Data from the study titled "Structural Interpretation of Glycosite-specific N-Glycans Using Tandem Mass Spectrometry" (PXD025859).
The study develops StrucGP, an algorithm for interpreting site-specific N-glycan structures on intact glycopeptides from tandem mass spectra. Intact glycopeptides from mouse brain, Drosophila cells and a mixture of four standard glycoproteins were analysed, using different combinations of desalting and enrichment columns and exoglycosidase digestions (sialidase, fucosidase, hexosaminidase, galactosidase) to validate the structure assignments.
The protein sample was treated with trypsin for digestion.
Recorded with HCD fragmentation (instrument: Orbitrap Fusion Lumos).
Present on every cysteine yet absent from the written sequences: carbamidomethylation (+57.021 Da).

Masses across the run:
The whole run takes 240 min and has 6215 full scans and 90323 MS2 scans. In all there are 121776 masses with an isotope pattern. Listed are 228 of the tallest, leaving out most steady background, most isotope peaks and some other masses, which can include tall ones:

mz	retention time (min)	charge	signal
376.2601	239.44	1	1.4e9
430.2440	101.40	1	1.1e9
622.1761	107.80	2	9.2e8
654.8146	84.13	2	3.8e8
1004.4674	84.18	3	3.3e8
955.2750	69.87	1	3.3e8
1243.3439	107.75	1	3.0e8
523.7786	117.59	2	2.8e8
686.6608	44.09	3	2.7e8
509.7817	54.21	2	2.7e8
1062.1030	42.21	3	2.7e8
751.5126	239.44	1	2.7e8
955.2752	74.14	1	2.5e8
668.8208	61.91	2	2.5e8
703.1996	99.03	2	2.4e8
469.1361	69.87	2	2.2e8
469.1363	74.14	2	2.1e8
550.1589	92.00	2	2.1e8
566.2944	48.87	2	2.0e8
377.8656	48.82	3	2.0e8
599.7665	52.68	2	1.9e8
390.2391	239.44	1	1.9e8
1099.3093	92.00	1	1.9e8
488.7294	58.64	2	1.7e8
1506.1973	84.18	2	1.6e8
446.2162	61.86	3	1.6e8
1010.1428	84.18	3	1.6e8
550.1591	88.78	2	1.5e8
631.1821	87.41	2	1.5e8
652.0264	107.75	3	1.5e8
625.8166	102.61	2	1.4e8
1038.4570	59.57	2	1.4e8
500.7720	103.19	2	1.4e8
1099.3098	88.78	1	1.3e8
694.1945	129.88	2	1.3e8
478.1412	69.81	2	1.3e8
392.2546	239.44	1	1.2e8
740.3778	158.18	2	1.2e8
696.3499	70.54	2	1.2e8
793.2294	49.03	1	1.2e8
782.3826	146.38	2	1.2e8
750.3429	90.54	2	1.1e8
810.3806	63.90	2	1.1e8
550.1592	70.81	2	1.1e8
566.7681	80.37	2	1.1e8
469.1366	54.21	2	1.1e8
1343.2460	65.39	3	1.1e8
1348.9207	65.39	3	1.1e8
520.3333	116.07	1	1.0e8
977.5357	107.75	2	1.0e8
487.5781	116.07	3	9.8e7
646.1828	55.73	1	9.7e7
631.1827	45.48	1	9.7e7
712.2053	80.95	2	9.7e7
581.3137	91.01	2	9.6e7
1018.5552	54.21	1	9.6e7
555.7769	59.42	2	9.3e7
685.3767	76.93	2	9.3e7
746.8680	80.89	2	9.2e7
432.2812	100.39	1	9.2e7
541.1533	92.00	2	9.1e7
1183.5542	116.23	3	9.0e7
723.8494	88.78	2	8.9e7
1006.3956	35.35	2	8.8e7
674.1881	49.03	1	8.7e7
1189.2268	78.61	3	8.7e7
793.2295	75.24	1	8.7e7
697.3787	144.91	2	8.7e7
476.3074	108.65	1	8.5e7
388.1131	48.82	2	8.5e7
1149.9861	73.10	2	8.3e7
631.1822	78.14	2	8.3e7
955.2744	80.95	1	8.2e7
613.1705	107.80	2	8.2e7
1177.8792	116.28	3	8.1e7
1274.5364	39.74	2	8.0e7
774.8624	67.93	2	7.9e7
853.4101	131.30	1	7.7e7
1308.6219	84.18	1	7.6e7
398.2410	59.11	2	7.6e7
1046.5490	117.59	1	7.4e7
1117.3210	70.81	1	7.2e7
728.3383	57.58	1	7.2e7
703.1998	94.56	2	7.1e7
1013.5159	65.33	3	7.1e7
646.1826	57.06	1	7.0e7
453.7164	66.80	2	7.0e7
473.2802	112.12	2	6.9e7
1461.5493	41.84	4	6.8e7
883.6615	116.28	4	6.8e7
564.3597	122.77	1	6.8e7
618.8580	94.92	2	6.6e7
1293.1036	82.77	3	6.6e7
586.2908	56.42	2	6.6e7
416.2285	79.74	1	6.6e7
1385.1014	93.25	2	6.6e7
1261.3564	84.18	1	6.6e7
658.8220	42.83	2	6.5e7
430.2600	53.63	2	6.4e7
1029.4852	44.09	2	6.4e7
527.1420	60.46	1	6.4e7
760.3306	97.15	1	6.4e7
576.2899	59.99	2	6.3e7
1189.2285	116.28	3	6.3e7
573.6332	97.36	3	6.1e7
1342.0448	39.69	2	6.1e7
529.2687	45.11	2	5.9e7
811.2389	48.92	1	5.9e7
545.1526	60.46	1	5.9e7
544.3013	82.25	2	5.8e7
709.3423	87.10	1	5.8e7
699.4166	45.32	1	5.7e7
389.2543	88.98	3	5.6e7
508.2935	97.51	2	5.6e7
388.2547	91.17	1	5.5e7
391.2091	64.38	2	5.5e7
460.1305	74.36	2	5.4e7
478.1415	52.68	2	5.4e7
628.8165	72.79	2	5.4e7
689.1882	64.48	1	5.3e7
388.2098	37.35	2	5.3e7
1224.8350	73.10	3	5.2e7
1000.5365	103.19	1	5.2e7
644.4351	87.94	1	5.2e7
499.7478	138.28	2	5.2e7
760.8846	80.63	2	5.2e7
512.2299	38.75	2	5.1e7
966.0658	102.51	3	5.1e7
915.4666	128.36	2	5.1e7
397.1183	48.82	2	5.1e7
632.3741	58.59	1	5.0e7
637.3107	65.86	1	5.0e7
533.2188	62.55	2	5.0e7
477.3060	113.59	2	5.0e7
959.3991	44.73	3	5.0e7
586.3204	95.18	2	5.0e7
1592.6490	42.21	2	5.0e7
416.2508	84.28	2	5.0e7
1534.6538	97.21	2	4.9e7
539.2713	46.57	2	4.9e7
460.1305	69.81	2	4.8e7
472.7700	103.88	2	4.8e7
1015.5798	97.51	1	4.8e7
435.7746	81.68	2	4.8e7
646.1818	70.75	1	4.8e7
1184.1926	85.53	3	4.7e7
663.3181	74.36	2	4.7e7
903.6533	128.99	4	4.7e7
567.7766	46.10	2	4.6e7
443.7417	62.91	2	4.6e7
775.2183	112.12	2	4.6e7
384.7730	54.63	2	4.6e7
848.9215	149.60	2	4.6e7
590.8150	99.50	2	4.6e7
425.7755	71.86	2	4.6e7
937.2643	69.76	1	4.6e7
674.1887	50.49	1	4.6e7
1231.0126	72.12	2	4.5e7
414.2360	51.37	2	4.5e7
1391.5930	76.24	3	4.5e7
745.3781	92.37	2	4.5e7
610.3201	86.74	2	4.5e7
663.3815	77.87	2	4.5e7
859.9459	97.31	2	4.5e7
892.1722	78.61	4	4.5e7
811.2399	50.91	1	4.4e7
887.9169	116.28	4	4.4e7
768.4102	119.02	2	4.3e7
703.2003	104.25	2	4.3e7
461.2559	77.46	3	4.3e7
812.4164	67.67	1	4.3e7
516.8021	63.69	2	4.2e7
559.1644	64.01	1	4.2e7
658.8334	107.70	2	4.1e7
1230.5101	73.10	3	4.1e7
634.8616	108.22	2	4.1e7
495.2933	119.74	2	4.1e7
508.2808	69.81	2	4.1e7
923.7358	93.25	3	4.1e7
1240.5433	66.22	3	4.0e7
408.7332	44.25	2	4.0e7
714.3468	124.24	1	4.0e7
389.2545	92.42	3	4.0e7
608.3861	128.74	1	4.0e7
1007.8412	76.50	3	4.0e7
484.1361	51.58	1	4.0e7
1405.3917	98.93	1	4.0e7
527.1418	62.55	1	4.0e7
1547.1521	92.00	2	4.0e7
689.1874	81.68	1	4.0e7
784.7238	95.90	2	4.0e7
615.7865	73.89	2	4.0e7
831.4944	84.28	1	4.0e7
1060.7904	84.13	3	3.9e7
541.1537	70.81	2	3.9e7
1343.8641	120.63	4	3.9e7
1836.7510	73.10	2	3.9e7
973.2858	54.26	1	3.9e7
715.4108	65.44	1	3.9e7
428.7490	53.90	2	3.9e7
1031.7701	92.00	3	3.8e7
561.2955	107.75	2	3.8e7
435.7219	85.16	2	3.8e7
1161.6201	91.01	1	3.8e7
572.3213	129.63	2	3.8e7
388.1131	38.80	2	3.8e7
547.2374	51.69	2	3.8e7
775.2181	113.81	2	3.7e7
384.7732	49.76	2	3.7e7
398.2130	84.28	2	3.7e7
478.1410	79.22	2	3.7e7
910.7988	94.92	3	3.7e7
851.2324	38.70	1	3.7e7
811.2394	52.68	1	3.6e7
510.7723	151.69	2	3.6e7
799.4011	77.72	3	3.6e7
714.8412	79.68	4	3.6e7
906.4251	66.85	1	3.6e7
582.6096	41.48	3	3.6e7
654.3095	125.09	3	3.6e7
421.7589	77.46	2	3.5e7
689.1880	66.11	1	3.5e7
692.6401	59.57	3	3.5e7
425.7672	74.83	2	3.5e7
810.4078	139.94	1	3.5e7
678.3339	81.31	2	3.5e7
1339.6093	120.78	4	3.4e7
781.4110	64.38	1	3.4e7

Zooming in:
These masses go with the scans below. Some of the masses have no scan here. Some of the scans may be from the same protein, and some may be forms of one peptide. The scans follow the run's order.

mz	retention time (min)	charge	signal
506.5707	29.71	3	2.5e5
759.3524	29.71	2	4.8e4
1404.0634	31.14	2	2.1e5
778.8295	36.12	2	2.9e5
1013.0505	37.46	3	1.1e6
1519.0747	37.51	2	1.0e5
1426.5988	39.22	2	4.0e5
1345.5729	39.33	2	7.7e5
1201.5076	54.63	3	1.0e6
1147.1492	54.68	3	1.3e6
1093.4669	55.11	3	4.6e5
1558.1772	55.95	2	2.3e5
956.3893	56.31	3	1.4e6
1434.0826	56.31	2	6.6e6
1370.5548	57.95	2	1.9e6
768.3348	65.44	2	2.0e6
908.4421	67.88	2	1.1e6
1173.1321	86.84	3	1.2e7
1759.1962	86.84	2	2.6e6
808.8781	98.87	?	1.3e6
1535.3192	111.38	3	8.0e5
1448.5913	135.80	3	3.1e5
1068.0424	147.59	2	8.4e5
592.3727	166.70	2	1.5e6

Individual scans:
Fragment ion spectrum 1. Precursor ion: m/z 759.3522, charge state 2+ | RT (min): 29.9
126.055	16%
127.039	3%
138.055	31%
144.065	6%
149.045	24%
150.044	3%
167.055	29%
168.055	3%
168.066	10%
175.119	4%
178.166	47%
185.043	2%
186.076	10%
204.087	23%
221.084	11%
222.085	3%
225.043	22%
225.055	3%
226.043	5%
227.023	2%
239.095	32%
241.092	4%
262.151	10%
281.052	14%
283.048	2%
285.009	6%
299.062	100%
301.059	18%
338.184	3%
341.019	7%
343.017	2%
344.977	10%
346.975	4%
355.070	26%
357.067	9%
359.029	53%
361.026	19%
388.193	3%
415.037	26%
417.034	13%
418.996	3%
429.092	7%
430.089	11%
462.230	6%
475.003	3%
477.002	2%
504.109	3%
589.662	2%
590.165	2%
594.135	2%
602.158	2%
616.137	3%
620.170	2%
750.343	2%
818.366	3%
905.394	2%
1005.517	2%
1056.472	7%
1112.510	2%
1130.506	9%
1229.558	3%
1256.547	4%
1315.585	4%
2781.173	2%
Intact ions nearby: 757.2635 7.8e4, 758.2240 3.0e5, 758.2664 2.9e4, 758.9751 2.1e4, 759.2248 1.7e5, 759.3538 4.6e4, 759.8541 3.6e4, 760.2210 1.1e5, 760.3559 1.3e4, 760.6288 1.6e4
Matched peaks:
175.119  y1
262.151  y2
462.230  y4
818.366  y8
905.394  y9
1130.506  y11
388.193  b4
1056.472  b11
1256.547  b13
750.343  precursor-H2O^2+
Best match: SGSRPQSPSGDAESR, probable, 90%
From: Kelch repeat and BTB domain-containing protein 11 (Kbtbd11, Q8BNW9)

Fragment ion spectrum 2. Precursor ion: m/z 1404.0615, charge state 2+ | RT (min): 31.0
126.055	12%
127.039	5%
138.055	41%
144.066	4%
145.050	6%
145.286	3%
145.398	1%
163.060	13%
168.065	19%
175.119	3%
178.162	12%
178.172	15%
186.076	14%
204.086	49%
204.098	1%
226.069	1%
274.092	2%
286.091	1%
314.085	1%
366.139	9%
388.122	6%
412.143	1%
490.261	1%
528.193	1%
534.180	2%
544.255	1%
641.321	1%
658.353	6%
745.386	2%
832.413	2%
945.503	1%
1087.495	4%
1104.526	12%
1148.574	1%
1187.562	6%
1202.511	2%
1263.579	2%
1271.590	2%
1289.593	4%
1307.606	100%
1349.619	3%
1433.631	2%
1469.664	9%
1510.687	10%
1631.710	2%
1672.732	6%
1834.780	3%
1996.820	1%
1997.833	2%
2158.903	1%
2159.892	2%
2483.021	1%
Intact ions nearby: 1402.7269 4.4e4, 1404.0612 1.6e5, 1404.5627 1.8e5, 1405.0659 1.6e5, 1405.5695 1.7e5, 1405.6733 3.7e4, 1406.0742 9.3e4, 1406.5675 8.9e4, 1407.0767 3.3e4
Matched peaks:
175.119  y1
490.261  y4
658.353  y6
745.386  y7
832.413  y8
641.321  y6-NH3
138.055  oxonium HexNAc fragment
144.066  oxonium HexNAc fragment
168.065  oxonium HexNAc-2H2O
186.076  oxonium HexNAc-H2O
204.086  oxonium HexNAc
366.139  oxonium HexHexNAc
528.193  oxonium Hex2HexNAc
1104.526  Y0
1307.606  Y1
1510.687  Y2
1672.732  Y3
1834.780  Y4
1996.820  Y5
1997.833  Y5 isotope
Best match: TGN[Glycan:HexNAc2Hex8]SSPASVER, probable, 90%
From: Transport and Golgi organization protein 1 homolog (Mia3, Q8BI84)

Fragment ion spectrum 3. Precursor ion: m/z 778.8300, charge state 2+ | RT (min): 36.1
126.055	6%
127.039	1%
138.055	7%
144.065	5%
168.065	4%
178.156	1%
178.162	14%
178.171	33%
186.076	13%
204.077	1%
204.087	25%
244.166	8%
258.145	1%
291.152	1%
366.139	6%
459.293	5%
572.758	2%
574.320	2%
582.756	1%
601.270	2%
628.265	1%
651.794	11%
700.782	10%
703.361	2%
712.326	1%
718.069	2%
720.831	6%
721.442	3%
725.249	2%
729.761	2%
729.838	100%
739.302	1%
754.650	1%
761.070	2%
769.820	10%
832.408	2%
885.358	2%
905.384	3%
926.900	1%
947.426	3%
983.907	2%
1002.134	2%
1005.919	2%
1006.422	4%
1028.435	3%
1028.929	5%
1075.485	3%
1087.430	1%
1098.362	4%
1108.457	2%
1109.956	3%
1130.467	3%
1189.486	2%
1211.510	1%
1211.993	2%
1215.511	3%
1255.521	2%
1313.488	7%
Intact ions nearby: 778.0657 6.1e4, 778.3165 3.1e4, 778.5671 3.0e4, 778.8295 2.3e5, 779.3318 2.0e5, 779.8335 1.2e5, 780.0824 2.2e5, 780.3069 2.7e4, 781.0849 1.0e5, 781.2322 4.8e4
Matched peaks:
244.166  y2
459.293  y4
574.320  y5
703.361  y6
832.408  y7
947.426  y8
1075.485  y9
700.782  y12^2+
258.145  b3
725.249  b7
1098.362  b10
1313.488  b12
572.758  y10-H3PO4^2+
601.270  y11-H3PO4^2+
651.794  y12-H3PO4^2+
885.358  b9-H3PO4
1215.511  b12-H3PO4
729.838  precursor-H3PO4^2+
769.820  precursor-H2O^2+
Best match: GVTGS[Phospho]QDEEDSKPK, confident, 99%
From: Calnexin (Canx, P35564)

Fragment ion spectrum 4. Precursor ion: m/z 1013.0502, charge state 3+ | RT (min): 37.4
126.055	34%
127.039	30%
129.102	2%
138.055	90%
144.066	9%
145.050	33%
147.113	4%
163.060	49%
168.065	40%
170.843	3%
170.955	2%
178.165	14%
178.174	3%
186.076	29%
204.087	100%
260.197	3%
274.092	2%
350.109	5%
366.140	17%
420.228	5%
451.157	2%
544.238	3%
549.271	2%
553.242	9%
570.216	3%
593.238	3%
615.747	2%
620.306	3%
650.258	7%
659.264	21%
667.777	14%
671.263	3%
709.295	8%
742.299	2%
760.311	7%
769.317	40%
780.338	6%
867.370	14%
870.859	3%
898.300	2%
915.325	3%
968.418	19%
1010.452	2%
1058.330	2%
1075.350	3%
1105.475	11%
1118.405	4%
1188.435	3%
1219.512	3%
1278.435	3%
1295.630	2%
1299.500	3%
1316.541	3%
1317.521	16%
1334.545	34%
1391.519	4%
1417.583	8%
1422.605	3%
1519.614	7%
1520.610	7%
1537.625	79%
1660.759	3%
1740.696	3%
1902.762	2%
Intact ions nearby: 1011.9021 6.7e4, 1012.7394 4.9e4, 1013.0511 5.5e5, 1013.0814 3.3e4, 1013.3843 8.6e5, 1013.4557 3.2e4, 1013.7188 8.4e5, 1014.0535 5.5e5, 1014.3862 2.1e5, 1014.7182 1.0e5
Matched peaks:
147.113  y1
260.197  y2
420.228  y3
549.271  y4
620.306  y5
780.338  y6
867.370  y7
968.418  y8
1105.475  y9
553.242  y9^2+
1219.512  y10
915.325  b8
1075.350  b9
1188.435  b10
129.102  y1-H2O
544.238  y9-H2O^2+
350.109  b3-NH3
451.157  b4-NH3
898.300  b8-NH3
1058.330  b9-NH3
138.055  oxonium HexNAc fragment
144.066  oxonium HexNAc fragment
168.065  oxonium HexNAc-2H2O
186.076  oxonium HexNAc-H2O
204.087  oxonium HexNAc
366.140  oxonium HexHexNAc
667.777  Y0^2+
769.317  Y1^2+
870.859  Y2^2+
1334.545  Y0
1537.625  Y1
1740.696  Y2
1902.762  Y3
Best match: DN[Glycan:HexNAc2Hex8]HTSCAECLK, probable, 90%
From: Integrin beta-2 (Itgb2, P11835)

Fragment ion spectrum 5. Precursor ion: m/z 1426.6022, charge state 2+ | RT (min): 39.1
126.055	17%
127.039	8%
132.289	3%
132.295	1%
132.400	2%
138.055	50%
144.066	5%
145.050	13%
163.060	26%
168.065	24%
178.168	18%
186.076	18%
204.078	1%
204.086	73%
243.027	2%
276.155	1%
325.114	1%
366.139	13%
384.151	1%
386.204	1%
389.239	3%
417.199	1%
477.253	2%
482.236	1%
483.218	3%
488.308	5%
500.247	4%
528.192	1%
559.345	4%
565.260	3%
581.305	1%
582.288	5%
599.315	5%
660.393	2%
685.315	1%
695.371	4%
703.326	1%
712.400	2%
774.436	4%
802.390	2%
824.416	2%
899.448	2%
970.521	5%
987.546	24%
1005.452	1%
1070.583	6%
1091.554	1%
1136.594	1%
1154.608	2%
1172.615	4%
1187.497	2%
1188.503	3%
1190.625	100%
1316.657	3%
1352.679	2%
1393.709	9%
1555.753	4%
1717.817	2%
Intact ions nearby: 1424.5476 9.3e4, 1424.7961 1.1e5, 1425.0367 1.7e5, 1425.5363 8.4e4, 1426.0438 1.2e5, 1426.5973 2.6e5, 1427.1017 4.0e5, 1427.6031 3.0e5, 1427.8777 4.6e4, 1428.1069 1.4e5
Matched peaks:
276.155  y2
389.239  y3
488.308  y4
559.345  y5
660.393  y6
774.436  y7
500.247  b5
599.315  b6
712.400  b7
482.236  b5-H2O
483.218  b5-NH3
581.305  b6-H2O
582.288  b6-NH3
695.371  b7-NH3
824.416  b8-NH3
138.055  oxonium HexNAc fragment
144.066  oxonium HexNAc fragment
168.065  oxonium HexNAc-2H2O
186.076  oxonium HexNAc-H2O
204.086  oxonium HexNAc
366.139  oxonium HexHexNAc
528.192  oxonium Hex2HexNAc
987.546  Y0
1190.625  Y1
1393.709  Y2
1555.753  Y3
1717.817  Y4
386.204  int NTAV
Best match: VN[Glycan:HexNAc2Hex9]NTAVIEK, probable, 90%
From: Transmembrane protein 245 (Tmem245, B1AZA5)

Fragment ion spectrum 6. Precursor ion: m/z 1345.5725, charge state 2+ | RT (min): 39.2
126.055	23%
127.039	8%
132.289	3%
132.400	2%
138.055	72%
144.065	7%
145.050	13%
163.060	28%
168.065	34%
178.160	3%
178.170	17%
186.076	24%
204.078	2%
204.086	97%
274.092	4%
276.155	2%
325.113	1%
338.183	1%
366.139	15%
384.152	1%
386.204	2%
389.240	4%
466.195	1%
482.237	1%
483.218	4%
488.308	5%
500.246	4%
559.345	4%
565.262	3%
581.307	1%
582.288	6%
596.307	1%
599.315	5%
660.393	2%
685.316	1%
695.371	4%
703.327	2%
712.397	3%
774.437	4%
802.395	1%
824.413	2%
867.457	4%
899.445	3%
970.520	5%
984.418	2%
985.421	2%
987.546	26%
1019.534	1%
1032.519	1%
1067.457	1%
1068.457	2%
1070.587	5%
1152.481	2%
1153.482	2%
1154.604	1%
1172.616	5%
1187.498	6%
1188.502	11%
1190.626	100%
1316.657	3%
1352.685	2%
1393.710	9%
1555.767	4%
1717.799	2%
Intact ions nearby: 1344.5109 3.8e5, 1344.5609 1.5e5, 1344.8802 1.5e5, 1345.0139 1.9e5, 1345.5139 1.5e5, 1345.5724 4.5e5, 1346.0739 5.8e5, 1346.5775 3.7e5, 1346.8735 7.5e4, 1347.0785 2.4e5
Matched peaks:
276.155  y2
389.240  y3
488.308  y4
559.345  y5
660.393  y6
774.437  y7
500.246  b5
599.315  b6
712.397  b7
482.237  b5-H2O
483.218  b5-NH3
581.307  b6-H2O
582.288  b6-NH3
695.371  b7-NH3
824.413  b8-NH3
138.055  oxonium HexNAc fragment
144.065  oxonium HexNAc fragment
168.065  oxonium HexNAc-2H2O
186.076  oxonium HexNAc-H2O
204.086  oxonium HexNAc
366.139  oxonium HexHexNAc
987.546  Y0
1190.626  Y1
1393.710  Y2
1555.767  Y3
1717.799  Y4
386.204  int NTAV
Best match: VN[Glycan:HexNAc2Hex8]NTAVIEK, probable, 90%
From: Transmembrane protein 245 (Tmem245, B1AZA5)

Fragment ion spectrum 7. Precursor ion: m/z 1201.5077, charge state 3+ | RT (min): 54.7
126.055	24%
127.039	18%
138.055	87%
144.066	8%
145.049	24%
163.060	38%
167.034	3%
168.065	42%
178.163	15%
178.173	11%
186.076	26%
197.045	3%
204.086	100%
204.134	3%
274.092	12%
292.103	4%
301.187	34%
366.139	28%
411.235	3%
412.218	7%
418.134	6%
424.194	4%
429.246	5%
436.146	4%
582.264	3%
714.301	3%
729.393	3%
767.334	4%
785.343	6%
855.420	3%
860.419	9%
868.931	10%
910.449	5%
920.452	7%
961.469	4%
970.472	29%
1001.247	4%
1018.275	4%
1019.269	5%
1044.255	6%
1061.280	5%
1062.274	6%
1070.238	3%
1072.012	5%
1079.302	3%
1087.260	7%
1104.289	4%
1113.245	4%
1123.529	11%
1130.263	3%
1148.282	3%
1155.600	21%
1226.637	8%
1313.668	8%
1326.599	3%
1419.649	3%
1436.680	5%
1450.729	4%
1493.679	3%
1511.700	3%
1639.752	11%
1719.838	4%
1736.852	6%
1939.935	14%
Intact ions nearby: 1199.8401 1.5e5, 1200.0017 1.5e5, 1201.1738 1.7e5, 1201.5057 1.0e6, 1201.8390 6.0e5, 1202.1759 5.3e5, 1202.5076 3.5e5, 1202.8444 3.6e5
Matched peaks:
204.134  y2
301.187  y3
429.246  y4
729.393  y7
1155.600  y11
1226.637  y12
1313.668  y13
1450.729  y14
424.194  b4
582.264  b6
1436.680  b14
411.235  y4-H2O
412.218  y4-NH3
1419.649  b14-NH3
138.055  oxonium HexNAc fragment
144.066  oxonium HexNAc fragment
168.065  oxonium HexNAc-2H2O
186.076  oxonium HexNAc-H2O
204.086  oxonium HexNAc
366.139  oxonium HexHexNAc
868.931  Y0^2+
970.472  Y1^2+
1072.012  Y2^2+
1736.852  Y0
1939.935  Y1
Best match: TANHSAPSLENSVQPGK with an N-glycan of about 1865 Da, composition not settled, taking the precursor as the M+1 isotope peak, probable, 90%
From: Glutathione hydrolase 7 (Ggt7, Q99JP7)

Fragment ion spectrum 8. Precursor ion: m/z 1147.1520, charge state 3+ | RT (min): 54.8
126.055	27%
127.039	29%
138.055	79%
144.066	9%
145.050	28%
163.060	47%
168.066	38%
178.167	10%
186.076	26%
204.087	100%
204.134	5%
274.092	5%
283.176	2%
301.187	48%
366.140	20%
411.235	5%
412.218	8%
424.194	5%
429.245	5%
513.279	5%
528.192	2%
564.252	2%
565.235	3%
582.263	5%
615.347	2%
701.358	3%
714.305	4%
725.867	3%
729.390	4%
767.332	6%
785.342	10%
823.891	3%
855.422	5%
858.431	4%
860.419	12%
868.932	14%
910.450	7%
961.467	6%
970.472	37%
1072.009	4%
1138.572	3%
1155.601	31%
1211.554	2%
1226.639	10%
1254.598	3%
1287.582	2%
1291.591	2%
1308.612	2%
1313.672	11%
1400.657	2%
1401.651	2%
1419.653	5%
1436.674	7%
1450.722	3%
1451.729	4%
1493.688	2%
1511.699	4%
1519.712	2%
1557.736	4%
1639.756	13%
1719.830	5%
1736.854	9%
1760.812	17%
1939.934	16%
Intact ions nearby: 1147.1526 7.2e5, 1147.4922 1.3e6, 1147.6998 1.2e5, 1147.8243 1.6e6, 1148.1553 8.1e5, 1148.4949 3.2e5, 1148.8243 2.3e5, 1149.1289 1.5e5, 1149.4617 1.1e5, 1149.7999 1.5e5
Matched peaks:
204.134  y2
301.187  y3
429.245  y4
615.347  y6
729.390  y7
858.431  y8
1155.601  y11
1226.639  y12
1313.672  y13
1450.722  y14
725.867  y14^2+
424.194  b4
582.263  b6
1308.612  b13
1436.674  b14
283.176  y3-H2O
411.235  y4-H2O
412.218  y4-NH3
1138.572  y11-NH3
564.252  b6-H2O
565.235  b6-NH3
1291.591  b13-NH3
1419.653  b14-NH3
138.055  oxonium HexNAc fragment
144.066  oxonium HexNAc fragment
168.066  oxonium HexNAc-2H2O
186.076  oxonium HexNAc-H2O
204.087  oxonium HexNAc
366.140  oxonium HexHexNAc
528.192  oxonium Hex2HexNAc
868.932  Y0^2+
970.472  Y1^2+
1072.009  Y2^2+
1736.854  Y0
1939.934  Y1
1451.729  y14 isotope
Best match: TAN[Glycan:HexNAc2Hex8]HSAPSLENSVQPGK, probable, 90%
From: Glutathione hydrolase 7 (Ggt7, Q99JP7)

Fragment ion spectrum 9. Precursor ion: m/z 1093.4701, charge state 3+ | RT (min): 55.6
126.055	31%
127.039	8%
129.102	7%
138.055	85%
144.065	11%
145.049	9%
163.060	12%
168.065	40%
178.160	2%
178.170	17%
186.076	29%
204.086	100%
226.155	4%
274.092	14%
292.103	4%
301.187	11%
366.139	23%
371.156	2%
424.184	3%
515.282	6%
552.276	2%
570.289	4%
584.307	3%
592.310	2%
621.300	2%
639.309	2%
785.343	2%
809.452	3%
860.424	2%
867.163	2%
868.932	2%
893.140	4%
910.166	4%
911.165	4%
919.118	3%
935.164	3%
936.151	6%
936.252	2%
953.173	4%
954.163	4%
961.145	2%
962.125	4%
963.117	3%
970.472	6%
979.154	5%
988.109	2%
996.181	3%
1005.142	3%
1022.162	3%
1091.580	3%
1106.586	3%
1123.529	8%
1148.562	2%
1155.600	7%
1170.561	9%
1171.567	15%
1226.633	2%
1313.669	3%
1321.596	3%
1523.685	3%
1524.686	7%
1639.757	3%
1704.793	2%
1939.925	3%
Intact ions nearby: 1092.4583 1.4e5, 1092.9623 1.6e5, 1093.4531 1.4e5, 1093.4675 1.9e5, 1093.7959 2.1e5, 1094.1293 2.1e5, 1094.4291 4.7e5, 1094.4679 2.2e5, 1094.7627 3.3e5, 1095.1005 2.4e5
Matched peaks:
301.187  y3
1155.600  y11
1226.633  y12
1313.669  y13
129.102  y1-H2O
138.055  oxonium HexNAc fragment
144.065  oxonium HexNAc fragment
168.065  oxonium HexNAc-2H2O
186.076  oxonium HexNAc-H2O
204.086  oxonium HexNAc
366.139  oxonium HexHexNAc
868.932  Y0^2+
970.472  Y1^2+
1939.925  Y1
Best match: TANHSAPSLENSVQPGK plus an N-glycan near 1541 Da; its composition is open, taking the precursor as the M+1 isotope peak, probable, 90%
From: Glutathione hydrolase 7 (Ggt7, Q99JP7)

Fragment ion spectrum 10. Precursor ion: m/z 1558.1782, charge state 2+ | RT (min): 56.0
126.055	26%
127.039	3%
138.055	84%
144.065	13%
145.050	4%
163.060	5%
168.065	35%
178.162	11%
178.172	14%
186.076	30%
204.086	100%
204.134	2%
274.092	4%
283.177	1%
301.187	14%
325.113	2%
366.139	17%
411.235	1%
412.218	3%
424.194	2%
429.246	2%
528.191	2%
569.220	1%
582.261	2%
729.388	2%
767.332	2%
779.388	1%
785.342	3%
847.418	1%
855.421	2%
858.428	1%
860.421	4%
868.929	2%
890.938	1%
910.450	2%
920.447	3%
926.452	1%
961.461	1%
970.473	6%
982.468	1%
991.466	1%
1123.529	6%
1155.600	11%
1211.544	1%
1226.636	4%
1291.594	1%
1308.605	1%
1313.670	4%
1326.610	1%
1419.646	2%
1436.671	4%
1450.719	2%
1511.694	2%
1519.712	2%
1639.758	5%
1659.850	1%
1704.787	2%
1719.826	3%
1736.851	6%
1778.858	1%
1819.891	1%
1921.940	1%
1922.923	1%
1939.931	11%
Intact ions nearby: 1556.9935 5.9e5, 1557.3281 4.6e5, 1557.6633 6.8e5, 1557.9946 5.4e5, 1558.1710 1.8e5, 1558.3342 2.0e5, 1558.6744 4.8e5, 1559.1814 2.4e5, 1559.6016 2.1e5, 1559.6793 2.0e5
Matched peaks:
204.134  y2
301.187  y3
429.246  y4
729.388  y7
858.428  y8
1155.600  y11
1226.636  y12
1313.670  y13
1450.719  y14
424.194  b4
582.261  b6
1308.605  b13
1436.671  b14
283.177  y3-H2O
411.235  y4-H2O
412.218  y4-NH3
1291.594  b13-NH3
1419.646  b14-NH3
138.055  oxonium HexNAc fragment
144.065  oxonium HexNAc fragment
168.065  oxonium HexNAc-2H2O
186.076  oxonium HexNAc-H2O
204.086  oxonium HexNAc
366.139  oxonium HexHexNAc
528.191  oxonium Hex2HexNAc
868.929  Y0^2+
970.473  Y1^2+
1736.851  Y0
1939.931  Y1
Best match: TAN[Glycan:HexNAc2Hex6]HSAPSLENSVQPGK, probable, 90%
From: Glutathione hydrolase 7 (Ggt7, Q99JP7)

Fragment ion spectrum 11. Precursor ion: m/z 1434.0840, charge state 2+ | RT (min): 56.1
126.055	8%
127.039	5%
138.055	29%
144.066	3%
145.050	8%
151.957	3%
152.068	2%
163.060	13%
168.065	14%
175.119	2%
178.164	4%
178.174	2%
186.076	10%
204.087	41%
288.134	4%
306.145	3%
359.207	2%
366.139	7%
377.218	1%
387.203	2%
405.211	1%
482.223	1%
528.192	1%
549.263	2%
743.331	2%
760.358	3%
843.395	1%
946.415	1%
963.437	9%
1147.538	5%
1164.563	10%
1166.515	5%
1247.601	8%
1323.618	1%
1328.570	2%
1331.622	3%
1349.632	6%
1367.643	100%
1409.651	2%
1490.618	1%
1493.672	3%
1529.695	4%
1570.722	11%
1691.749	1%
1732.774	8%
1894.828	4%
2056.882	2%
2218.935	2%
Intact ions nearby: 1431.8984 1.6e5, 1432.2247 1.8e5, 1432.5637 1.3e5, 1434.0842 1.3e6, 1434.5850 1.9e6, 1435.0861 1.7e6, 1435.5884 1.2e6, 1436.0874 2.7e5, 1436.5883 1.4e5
Matched peaks:
175.119  y1
549.263  y5
306.145  b3
405.211  b4
760.358  b8
288.134  b3-H2O
387.203  b4-H2O
743.331  b8-NH3
843.395  b9-H2O
377.218  a4
138.055  oxonium HexNAc fragment
144.066  oxonium HexNAc fragment
168.065  oxonium HexNAc-2H2O
186.076  oxonium HexNAc-H2O
204.087  oxonium HexNAc
366.139  oxonium HexHexNAc
528.192  oxonium Hex2HexNAc
1164.563  Y0
1367.643  Y1
1570.722  Y2
1732.774  Y3
1894.828  Y4
2056.882  Y5
Best match: FGTVPN[Glycan:HexNAc2Hex8]GSTER, probable, 90%
From: Glutamate receptor ionotropic, NMDA 2B (Grin2b, Q01097) (or a close relative)

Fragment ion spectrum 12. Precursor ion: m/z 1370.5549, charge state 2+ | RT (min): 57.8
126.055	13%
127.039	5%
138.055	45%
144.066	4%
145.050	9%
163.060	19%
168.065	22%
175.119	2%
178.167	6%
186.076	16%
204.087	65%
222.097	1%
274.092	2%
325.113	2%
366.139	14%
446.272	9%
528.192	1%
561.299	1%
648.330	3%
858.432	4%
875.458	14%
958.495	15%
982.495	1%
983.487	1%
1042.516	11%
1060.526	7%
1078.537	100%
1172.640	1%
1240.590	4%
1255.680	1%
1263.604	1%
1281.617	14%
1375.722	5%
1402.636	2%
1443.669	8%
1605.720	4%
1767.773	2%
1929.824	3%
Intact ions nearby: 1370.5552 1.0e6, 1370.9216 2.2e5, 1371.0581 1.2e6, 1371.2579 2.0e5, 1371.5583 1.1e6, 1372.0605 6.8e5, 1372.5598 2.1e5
Matched peaks:
175.119  y1
446.272  y4
561.299  y5
648.330  y6
138.055  oxonium HexNAc fragment
144.066  oxonium HexNAc fragment
168.065  oxonium HexNAc-2H2O
186.076  oxonium HexNAc-H2O
204.087  oxonium HexNAc
366.139  oxonium HexHexNAc
528.192  oxonium Hex2HexNAc
875.458  Y0
1078.537  Y1
1281.617  Y2
1443.669  Y3
1605.720  Y4
1767.773  Y5
Best match: N[Glycan:HexNAc2Hex9]LSDSLAR, probable, 90%
From: Glutathione hydrolase 7 (Ggt7, Q99JP7)

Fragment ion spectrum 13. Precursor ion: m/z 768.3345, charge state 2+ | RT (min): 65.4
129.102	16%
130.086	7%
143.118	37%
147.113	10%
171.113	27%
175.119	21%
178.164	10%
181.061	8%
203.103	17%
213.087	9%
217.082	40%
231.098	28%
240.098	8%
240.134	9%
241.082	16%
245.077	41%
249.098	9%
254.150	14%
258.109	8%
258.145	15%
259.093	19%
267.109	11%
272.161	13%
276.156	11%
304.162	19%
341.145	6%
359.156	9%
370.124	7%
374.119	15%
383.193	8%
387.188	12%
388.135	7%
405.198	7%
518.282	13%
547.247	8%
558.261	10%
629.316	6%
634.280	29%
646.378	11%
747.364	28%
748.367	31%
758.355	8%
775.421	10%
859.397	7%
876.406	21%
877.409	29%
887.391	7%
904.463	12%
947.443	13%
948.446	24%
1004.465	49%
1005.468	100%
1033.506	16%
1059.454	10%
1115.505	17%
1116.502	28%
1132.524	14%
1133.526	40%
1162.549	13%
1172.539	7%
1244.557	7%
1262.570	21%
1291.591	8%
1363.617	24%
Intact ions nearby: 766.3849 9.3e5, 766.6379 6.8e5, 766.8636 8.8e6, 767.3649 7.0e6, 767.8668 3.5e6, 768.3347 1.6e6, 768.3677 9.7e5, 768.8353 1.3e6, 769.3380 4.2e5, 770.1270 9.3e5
Matched peaks:
147.113  y1
276.156  y2
405.198  y3
518.282  y4
646.378  y5
775.421  y6
904.463  y7
1033.506  y8
1162.549  y9
1291.591  y10
245.077  b2
374.119  b3
129.102  y1-H2O
130.086  y1-NH3
258.145  y2-H2O
387.188  y3-H2O
217.082  a2
370.124  int EEE-H2O
388.135  int EEE
Best match: DEEEEEEKLEEK, confident, 99%
From: Calnexin (Canx, P35564)
Further peaks fit a co-eluting peptide: AVTEQGAELSNEER, charge 2, m/z 766.86; its peaks: b2 171.113, y1 175.119, b3 272.161, y2 304.162, y4 547.247, y5 634.280, y6 747.364, y7 876.406, y8 947.443, y9 1004.465, y10 1132.524

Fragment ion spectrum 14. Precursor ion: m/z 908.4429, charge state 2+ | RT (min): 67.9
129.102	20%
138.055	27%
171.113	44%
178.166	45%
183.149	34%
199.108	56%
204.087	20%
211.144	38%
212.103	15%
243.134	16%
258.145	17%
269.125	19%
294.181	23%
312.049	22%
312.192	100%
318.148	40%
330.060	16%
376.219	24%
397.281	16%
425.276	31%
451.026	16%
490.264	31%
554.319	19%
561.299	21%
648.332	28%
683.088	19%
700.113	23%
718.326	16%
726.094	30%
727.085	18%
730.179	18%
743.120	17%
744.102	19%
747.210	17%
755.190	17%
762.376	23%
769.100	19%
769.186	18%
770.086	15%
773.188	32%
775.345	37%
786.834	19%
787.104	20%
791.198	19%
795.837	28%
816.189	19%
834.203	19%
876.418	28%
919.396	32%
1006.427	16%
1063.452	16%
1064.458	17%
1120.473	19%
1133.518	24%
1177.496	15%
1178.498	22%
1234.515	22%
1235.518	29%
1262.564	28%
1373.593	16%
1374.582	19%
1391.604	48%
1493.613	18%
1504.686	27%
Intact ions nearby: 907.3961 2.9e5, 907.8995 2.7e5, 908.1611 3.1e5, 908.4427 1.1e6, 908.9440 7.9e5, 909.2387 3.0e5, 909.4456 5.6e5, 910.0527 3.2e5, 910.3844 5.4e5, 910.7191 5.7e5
Matched peaks:
376.219  y3
490.264  y4
561.299  y5
648.332  y6
762.376  y7
876.418  y8
1133.518  y10
1262.564  y11
1391.604  y12
1504.686  y13
199.108  b2
312.192  b3
425.276  b4
554.319  b5
129.102  y1-H2O
258.145  y2-NH3
1373.593  y12-H2O
1374.582  y12-NH3
294.181  b3-H2O
171.113  a2
397.281  a4
Best match: TPIIEEEQNNSANTQK, confident, 99%
From: Oxidation resistance protein 1 (Oxr1, Q4KMM3)

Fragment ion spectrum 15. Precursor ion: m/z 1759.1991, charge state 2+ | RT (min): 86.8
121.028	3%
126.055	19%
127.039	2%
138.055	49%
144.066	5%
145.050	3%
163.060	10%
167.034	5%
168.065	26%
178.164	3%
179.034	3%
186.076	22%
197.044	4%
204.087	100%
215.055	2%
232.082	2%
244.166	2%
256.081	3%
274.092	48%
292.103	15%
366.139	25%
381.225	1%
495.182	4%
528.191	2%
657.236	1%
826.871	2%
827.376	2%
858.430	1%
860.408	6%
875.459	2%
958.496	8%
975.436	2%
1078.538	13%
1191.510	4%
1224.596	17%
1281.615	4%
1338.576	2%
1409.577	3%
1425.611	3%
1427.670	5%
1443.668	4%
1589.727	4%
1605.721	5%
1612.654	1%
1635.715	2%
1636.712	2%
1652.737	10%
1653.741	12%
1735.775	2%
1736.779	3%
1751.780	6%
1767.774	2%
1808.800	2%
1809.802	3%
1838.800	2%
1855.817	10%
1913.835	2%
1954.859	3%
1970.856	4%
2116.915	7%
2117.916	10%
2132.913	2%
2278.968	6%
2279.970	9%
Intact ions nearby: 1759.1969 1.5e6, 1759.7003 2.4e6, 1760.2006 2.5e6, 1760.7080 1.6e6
Matched peaks:
244.166  y2
381.225  y3
860.408  y7
975.436  y8
1191.510  y10
1338.576  y11
1425.611  y12
1409.577  b12
138.055  oxonium HexNAc fragment
144.066  oxonium HexNAc fragment
168.065  oxonium HexNAc-2H2O
186.076  oxonium HexNAc-H2O
204.087  oxonium HexNAc
366.139  oxonium HexHexNAc
528.191  oxonium Hex2HexNAc
826.871  Y0^2+
1652.737  Y0
1855.817  Y1
827.376  Y0^2+ isotope
1653.741  Y0 isotope
Best match: NLSFSEDGYQMHPK, glycosylated (about 1865 Da of glycan, composition uncertain), probable, 90%
From: Glutamate receptor ionotropic, NMDA 2B (Grin2b, Q01097)

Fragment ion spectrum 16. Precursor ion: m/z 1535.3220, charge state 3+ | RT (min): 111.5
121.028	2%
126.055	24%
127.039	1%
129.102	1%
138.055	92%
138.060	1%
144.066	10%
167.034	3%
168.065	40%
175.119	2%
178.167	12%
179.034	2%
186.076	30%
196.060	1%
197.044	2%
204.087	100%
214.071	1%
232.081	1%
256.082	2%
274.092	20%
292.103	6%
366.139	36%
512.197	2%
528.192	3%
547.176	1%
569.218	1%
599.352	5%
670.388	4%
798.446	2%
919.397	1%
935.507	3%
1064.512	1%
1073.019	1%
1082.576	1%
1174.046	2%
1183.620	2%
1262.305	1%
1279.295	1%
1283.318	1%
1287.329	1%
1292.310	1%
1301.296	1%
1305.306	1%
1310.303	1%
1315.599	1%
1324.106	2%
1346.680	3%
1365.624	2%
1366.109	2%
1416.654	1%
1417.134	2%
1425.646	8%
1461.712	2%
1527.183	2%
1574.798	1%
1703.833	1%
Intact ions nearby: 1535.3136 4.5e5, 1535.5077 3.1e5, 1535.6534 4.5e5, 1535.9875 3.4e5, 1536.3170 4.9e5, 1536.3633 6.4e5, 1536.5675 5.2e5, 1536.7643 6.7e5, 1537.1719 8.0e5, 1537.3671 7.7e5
Matched peaks:
175.119  y1
599.352  y5
670.388  y6
798.446  y7
935.507  y8
1082.576  y9
1183.620  y10
1346.680  y11
1461.712  y12
1574.798  y13
1703.833  y14
1073.019  y19^2+
1174.046  y21^2+
1064.512  y19-NH3^2+
138.055  oxonium HexNAc fragment
144.066  oxonium HexNAc fragment
168.065  oxonium HexNAc-2H2O
186.076  oxonium HexNAc-H2O
204.087  oxonium HexNAc
366.139  oxonium HexHexNAc
512.197  oxonium HexHexNAcFuc
528.192  oxonium Hex2HexNAc
1324.106  Y0^2+
1425.646  Y1^2+
1527.183  Y2^2+
Best match: ANDSDQGANAEIDYTFHQAPEVVR with an N-glycan of about 1956 Da, composition not settled, taking the precursor as the M+1 isotope peak, probable, 90%
From: Protocadherin 1 (Pcdh1, F7BJK1)

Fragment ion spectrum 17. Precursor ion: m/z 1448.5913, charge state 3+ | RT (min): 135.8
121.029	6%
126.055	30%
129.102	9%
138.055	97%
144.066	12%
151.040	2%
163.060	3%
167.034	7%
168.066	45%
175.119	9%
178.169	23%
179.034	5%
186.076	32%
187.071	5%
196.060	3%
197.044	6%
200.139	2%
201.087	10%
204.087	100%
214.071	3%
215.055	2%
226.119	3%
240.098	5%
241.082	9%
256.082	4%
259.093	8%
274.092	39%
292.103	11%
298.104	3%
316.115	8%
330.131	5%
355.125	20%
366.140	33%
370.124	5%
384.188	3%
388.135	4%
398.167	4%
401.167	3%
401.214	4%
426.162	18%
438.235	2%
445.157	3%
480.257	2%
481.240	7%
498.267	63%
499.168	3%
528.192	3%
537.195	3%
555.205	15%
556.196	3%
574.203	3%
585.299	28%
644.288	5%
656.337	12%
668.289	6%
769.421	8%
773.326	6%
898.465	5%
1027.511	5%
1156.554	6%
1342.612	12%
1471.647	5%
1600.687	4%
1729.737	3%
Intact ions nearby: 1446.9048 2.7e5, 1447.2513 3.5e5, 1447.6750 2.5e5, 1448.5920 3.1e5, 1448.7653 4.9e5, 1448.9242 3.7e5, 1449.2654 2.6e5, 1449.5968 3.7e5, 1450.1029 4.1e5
Matched peaks:
175.119  y1
401.214  y3
498.267  y4
585.299  y5
656.337  y6
769.421  y7
898.465  y8
1027.511  y9
1156.554  y10
1342.612  y12
1471.647  y13
1600.687  y14
1729.737  y15
240.098  b2
355.125  b3
426.162  b4
555.205  b5
668.289  b6
384.188  y3-NH3
480.257  y4-H2O
481.240  y4-NH3
537.195  b5-H2O
398.167  a4
298.104  int DAE-H2O
316.115  int DAE
370.124  int EEE-H2O
388.135  int EEE
401.167  int VGED
445.157  int GEEE
Best match: [Gln->pyro-Glu]-QQDAEIQGNSDGSQVGEDAGEEEEEEEEGEEEELASPPER, probable, 90%
From: Ephexin-1 (Ngef, Q8CHT1)

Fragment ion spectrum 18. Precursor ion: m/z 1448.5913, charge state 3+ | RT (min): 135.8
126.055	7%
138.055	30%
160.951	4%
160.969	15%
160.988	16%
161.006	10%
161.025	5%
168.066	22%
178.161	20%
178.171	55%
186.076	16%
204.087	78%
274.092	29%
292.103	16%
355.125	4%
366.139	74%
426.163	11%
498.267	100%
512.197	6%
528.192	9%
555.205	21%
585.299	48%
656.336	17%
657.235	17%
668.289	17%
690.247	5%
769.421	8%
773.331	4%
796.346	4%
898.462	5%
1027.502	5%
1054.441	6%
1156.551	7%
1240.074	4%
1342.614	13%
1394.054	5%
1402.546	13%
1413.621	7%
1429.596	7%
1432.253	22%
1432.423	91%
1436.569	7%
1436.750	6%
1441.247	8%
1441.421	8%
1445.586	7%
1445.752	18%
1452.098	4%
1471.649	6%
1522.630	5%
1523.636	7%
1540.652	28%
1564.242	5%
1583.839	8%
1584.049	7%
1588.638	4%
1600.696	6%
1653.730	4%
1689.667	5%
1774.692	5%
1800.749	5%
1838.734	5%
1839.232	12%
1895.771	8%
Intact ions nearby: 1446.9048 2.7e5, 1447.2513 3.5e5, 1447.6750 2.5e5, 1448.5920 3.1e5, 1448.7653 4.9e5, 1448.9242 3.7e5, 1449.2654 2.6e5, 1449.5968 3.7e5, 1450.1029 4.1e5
The same precursor as scan 17 and at about the same time. The peaks in common include that scan's y6, y7, y8, y9, y10, y12, y13 and y14.
Matched peaks:
498.267  y4
585.299  y5
656.336  y6
769.421  y7
898.462  y8
1027.502  y9
1156.551  y10
1342.614  y12
1471.649  y13
1600.696  y14
1402.546  y25^2+
1452.098  y26^2+
1774.692  y33^2+
1838.734  y34^2+
355.125  b3
426.163  b4
555.205  b5
668.289  b6
796.346  b7
1054.441  b10
1540.652  b15
1394.054  y25-NH3^2+
1522.630  b15-H2O
1523.636  b15-NH3
1839.232  y34^2+ isotope
Best match: [Gln->pyro-Glu]-QQDAEIQGNSDGSQVGEDAGEEEEEEEEGEEEELASPPER, probable, 90%
From: Ephexin-1 (Ngef, Q8CHT1)

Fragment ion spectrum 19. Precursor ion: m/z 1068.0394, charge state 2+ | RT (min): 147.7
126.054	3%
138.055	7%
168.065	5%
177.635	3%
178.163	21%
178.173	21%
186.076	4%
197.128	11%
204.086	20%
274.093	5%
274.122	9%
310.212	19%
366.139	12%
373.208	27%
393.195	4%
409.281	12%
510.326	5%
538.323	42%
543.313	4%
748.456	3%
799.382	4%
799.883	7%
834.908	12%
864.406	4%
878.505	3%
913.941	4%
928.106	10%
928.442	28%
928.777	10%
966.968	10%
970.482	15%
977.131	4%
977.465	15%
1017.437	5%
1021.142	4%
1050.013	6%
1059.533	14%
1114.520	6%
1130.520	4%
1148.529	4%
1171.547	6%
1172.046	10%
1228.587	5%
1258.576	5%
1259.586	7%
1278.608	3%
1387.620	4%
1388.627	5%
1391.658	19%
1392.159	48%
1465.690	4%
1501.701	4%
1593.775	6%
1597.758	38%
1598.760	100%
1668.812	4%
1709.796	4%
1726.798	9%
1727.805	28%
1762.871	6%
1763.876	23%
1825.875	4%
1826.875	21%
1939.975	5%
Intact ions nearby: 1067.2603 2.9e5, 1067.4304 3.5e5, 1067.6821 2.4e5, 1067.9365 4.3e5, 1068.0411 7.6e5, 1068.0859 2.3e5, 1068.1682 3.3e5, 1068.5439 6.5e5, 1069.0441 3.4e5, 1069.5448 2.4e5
Matched peaks:
373.208  y3
543.313  y5
1017.437  y9
1130.520  y10
1258.576  y11
1387.620  y12
1597.758  y14
799.382  y14^2+
1726.798  y15
1825.875  y16
197.128  b2
310.212  b3
409.281  b4
538.323  b5
748.456  b7
1762.871  b16
510.326  a5
1059.533  precursor-NH3^2+
1259.586  y11 isotope
1388.627  y12 isotope
Best match: PVIVEPLEQLDDEDGLPEK, probable, 90%

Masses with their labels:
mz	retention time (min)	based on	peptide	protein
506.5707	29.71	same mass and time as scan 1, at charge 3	SGSRPQSPSGDAESR	Kbtbd11
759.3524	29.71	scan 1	SGSRPQSPSGDAESR	Kbtbd11
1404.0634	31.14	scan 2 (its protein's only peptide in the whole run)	TGN[Glycan:HexNAc2Hex8]SSPASVER	Mia3 (rests on one peptide)
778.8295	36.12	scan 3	GVTGS[Phospho]QDEEDSKPK	Canx
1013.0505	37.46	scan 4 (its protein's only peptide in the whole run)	DN[Glycan:HexNAc2Hex8]HTSCAECLK	Itgb2 (rests on one peptide)
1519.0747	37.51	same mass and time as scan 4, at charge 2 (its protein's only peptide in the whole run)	DN[Glycan:HexNAc2Hex8]HTSCAECLK	Itgb2 (rests on one peptide)
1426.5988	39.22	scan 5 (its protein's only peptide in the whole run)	VN[Glycan:HexNAc2Hex9]NTAVIEK	Tmem245 (rests on one peptide)
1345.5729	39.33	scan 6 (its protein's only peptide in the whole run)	VN[Glycan:HexNAc2Hex8]NTAVIEK	Tmem245 (rests on one peptide)
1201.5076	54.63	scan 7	TANHSAPSLENSVQPGK with an N-glycan of about 1865 Da, composition not settled, taking the precursor as the M+1 isotope peak	Ggt7
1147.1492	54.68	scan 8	TAN[Glycan:HexNAc2Hex8]HSAPSLENSVQPGK	Ggt7
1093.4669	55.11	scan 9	TANHSAPSLENSVQPGK plus an N-glycan near 1541 Da; its composition is open, taking the precursor as the M+1 isotope peak	Ggt7
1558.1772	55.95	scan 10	TAN[Glycan:HexNAc2Hex6]HSAPSLENSVQPGK	Ggt7
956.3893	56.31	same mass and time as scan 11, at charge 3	FGTVPN[Glycan:HexNAc2Hex8]GSTER	Grin2b (or a close relative)
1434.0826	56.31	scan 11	FGTVPN[Glycan:HexNAc2Hex8]GSTER	Grin2b (or a close relative)
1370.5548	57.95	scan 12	N[Glycan:HexNAc2Hex9]LSDSLAR	Ggt7
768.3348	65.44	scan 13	DEEEEEEKLEEK	Canx
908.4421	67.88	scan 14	TPIIEEEQNNSANTQK	Oxr1
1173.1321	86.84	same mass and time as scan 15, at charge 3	NLSFSEDGYQMHPK with an N-glycan of about 1865 Da, composition not settled	Grin2b
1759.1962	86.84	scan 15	NLSFSEDGYQMHPK plus an N-glycan near 1865 Da; its composition is open	Grin2b
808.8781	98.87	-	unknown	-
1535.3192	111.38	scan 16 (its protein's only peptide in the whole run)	ANDSDQGANAEIDYTFHQAPEVVR with an N-glycan of about 1956 Da, composition not settled, taking the precursor as the M+1 isotope peak	Pcdh1 (rests on one peptide)
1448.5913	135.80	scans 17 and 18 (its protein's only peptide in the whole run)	[Gln->pyro-Glu]-QQDAEIQGNSDGSQVGEDAGEEEEEEEEGEEEELASPPER	Ngef (rests on one peptide)
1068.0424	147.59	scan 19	PVIVEPLEQLDDEDGLPEK	-
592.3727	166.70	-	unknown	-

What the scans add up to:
- Scans 3 and 13: 2 peptides of Calnexin (Canx, P35564). These scans cover residues 539-550 and 559-572 of its 591 residues.
- Scans 7, 8, 9, 10 and 12: 2 peptides of Glutathione hydrolase 7 (Ggt7, Q99JP7). These scans cover residues 521-537 and 586-593 of its 662 residues.
- Scans 11 and 15: 2 peptides of Glutamate receptor ionotropic, NMDA 2B (Grin2b, Q01097). These scans cover residues 348-361 and 683-693 of its 1482 residues. 1 of the peptides could also come from a close relative.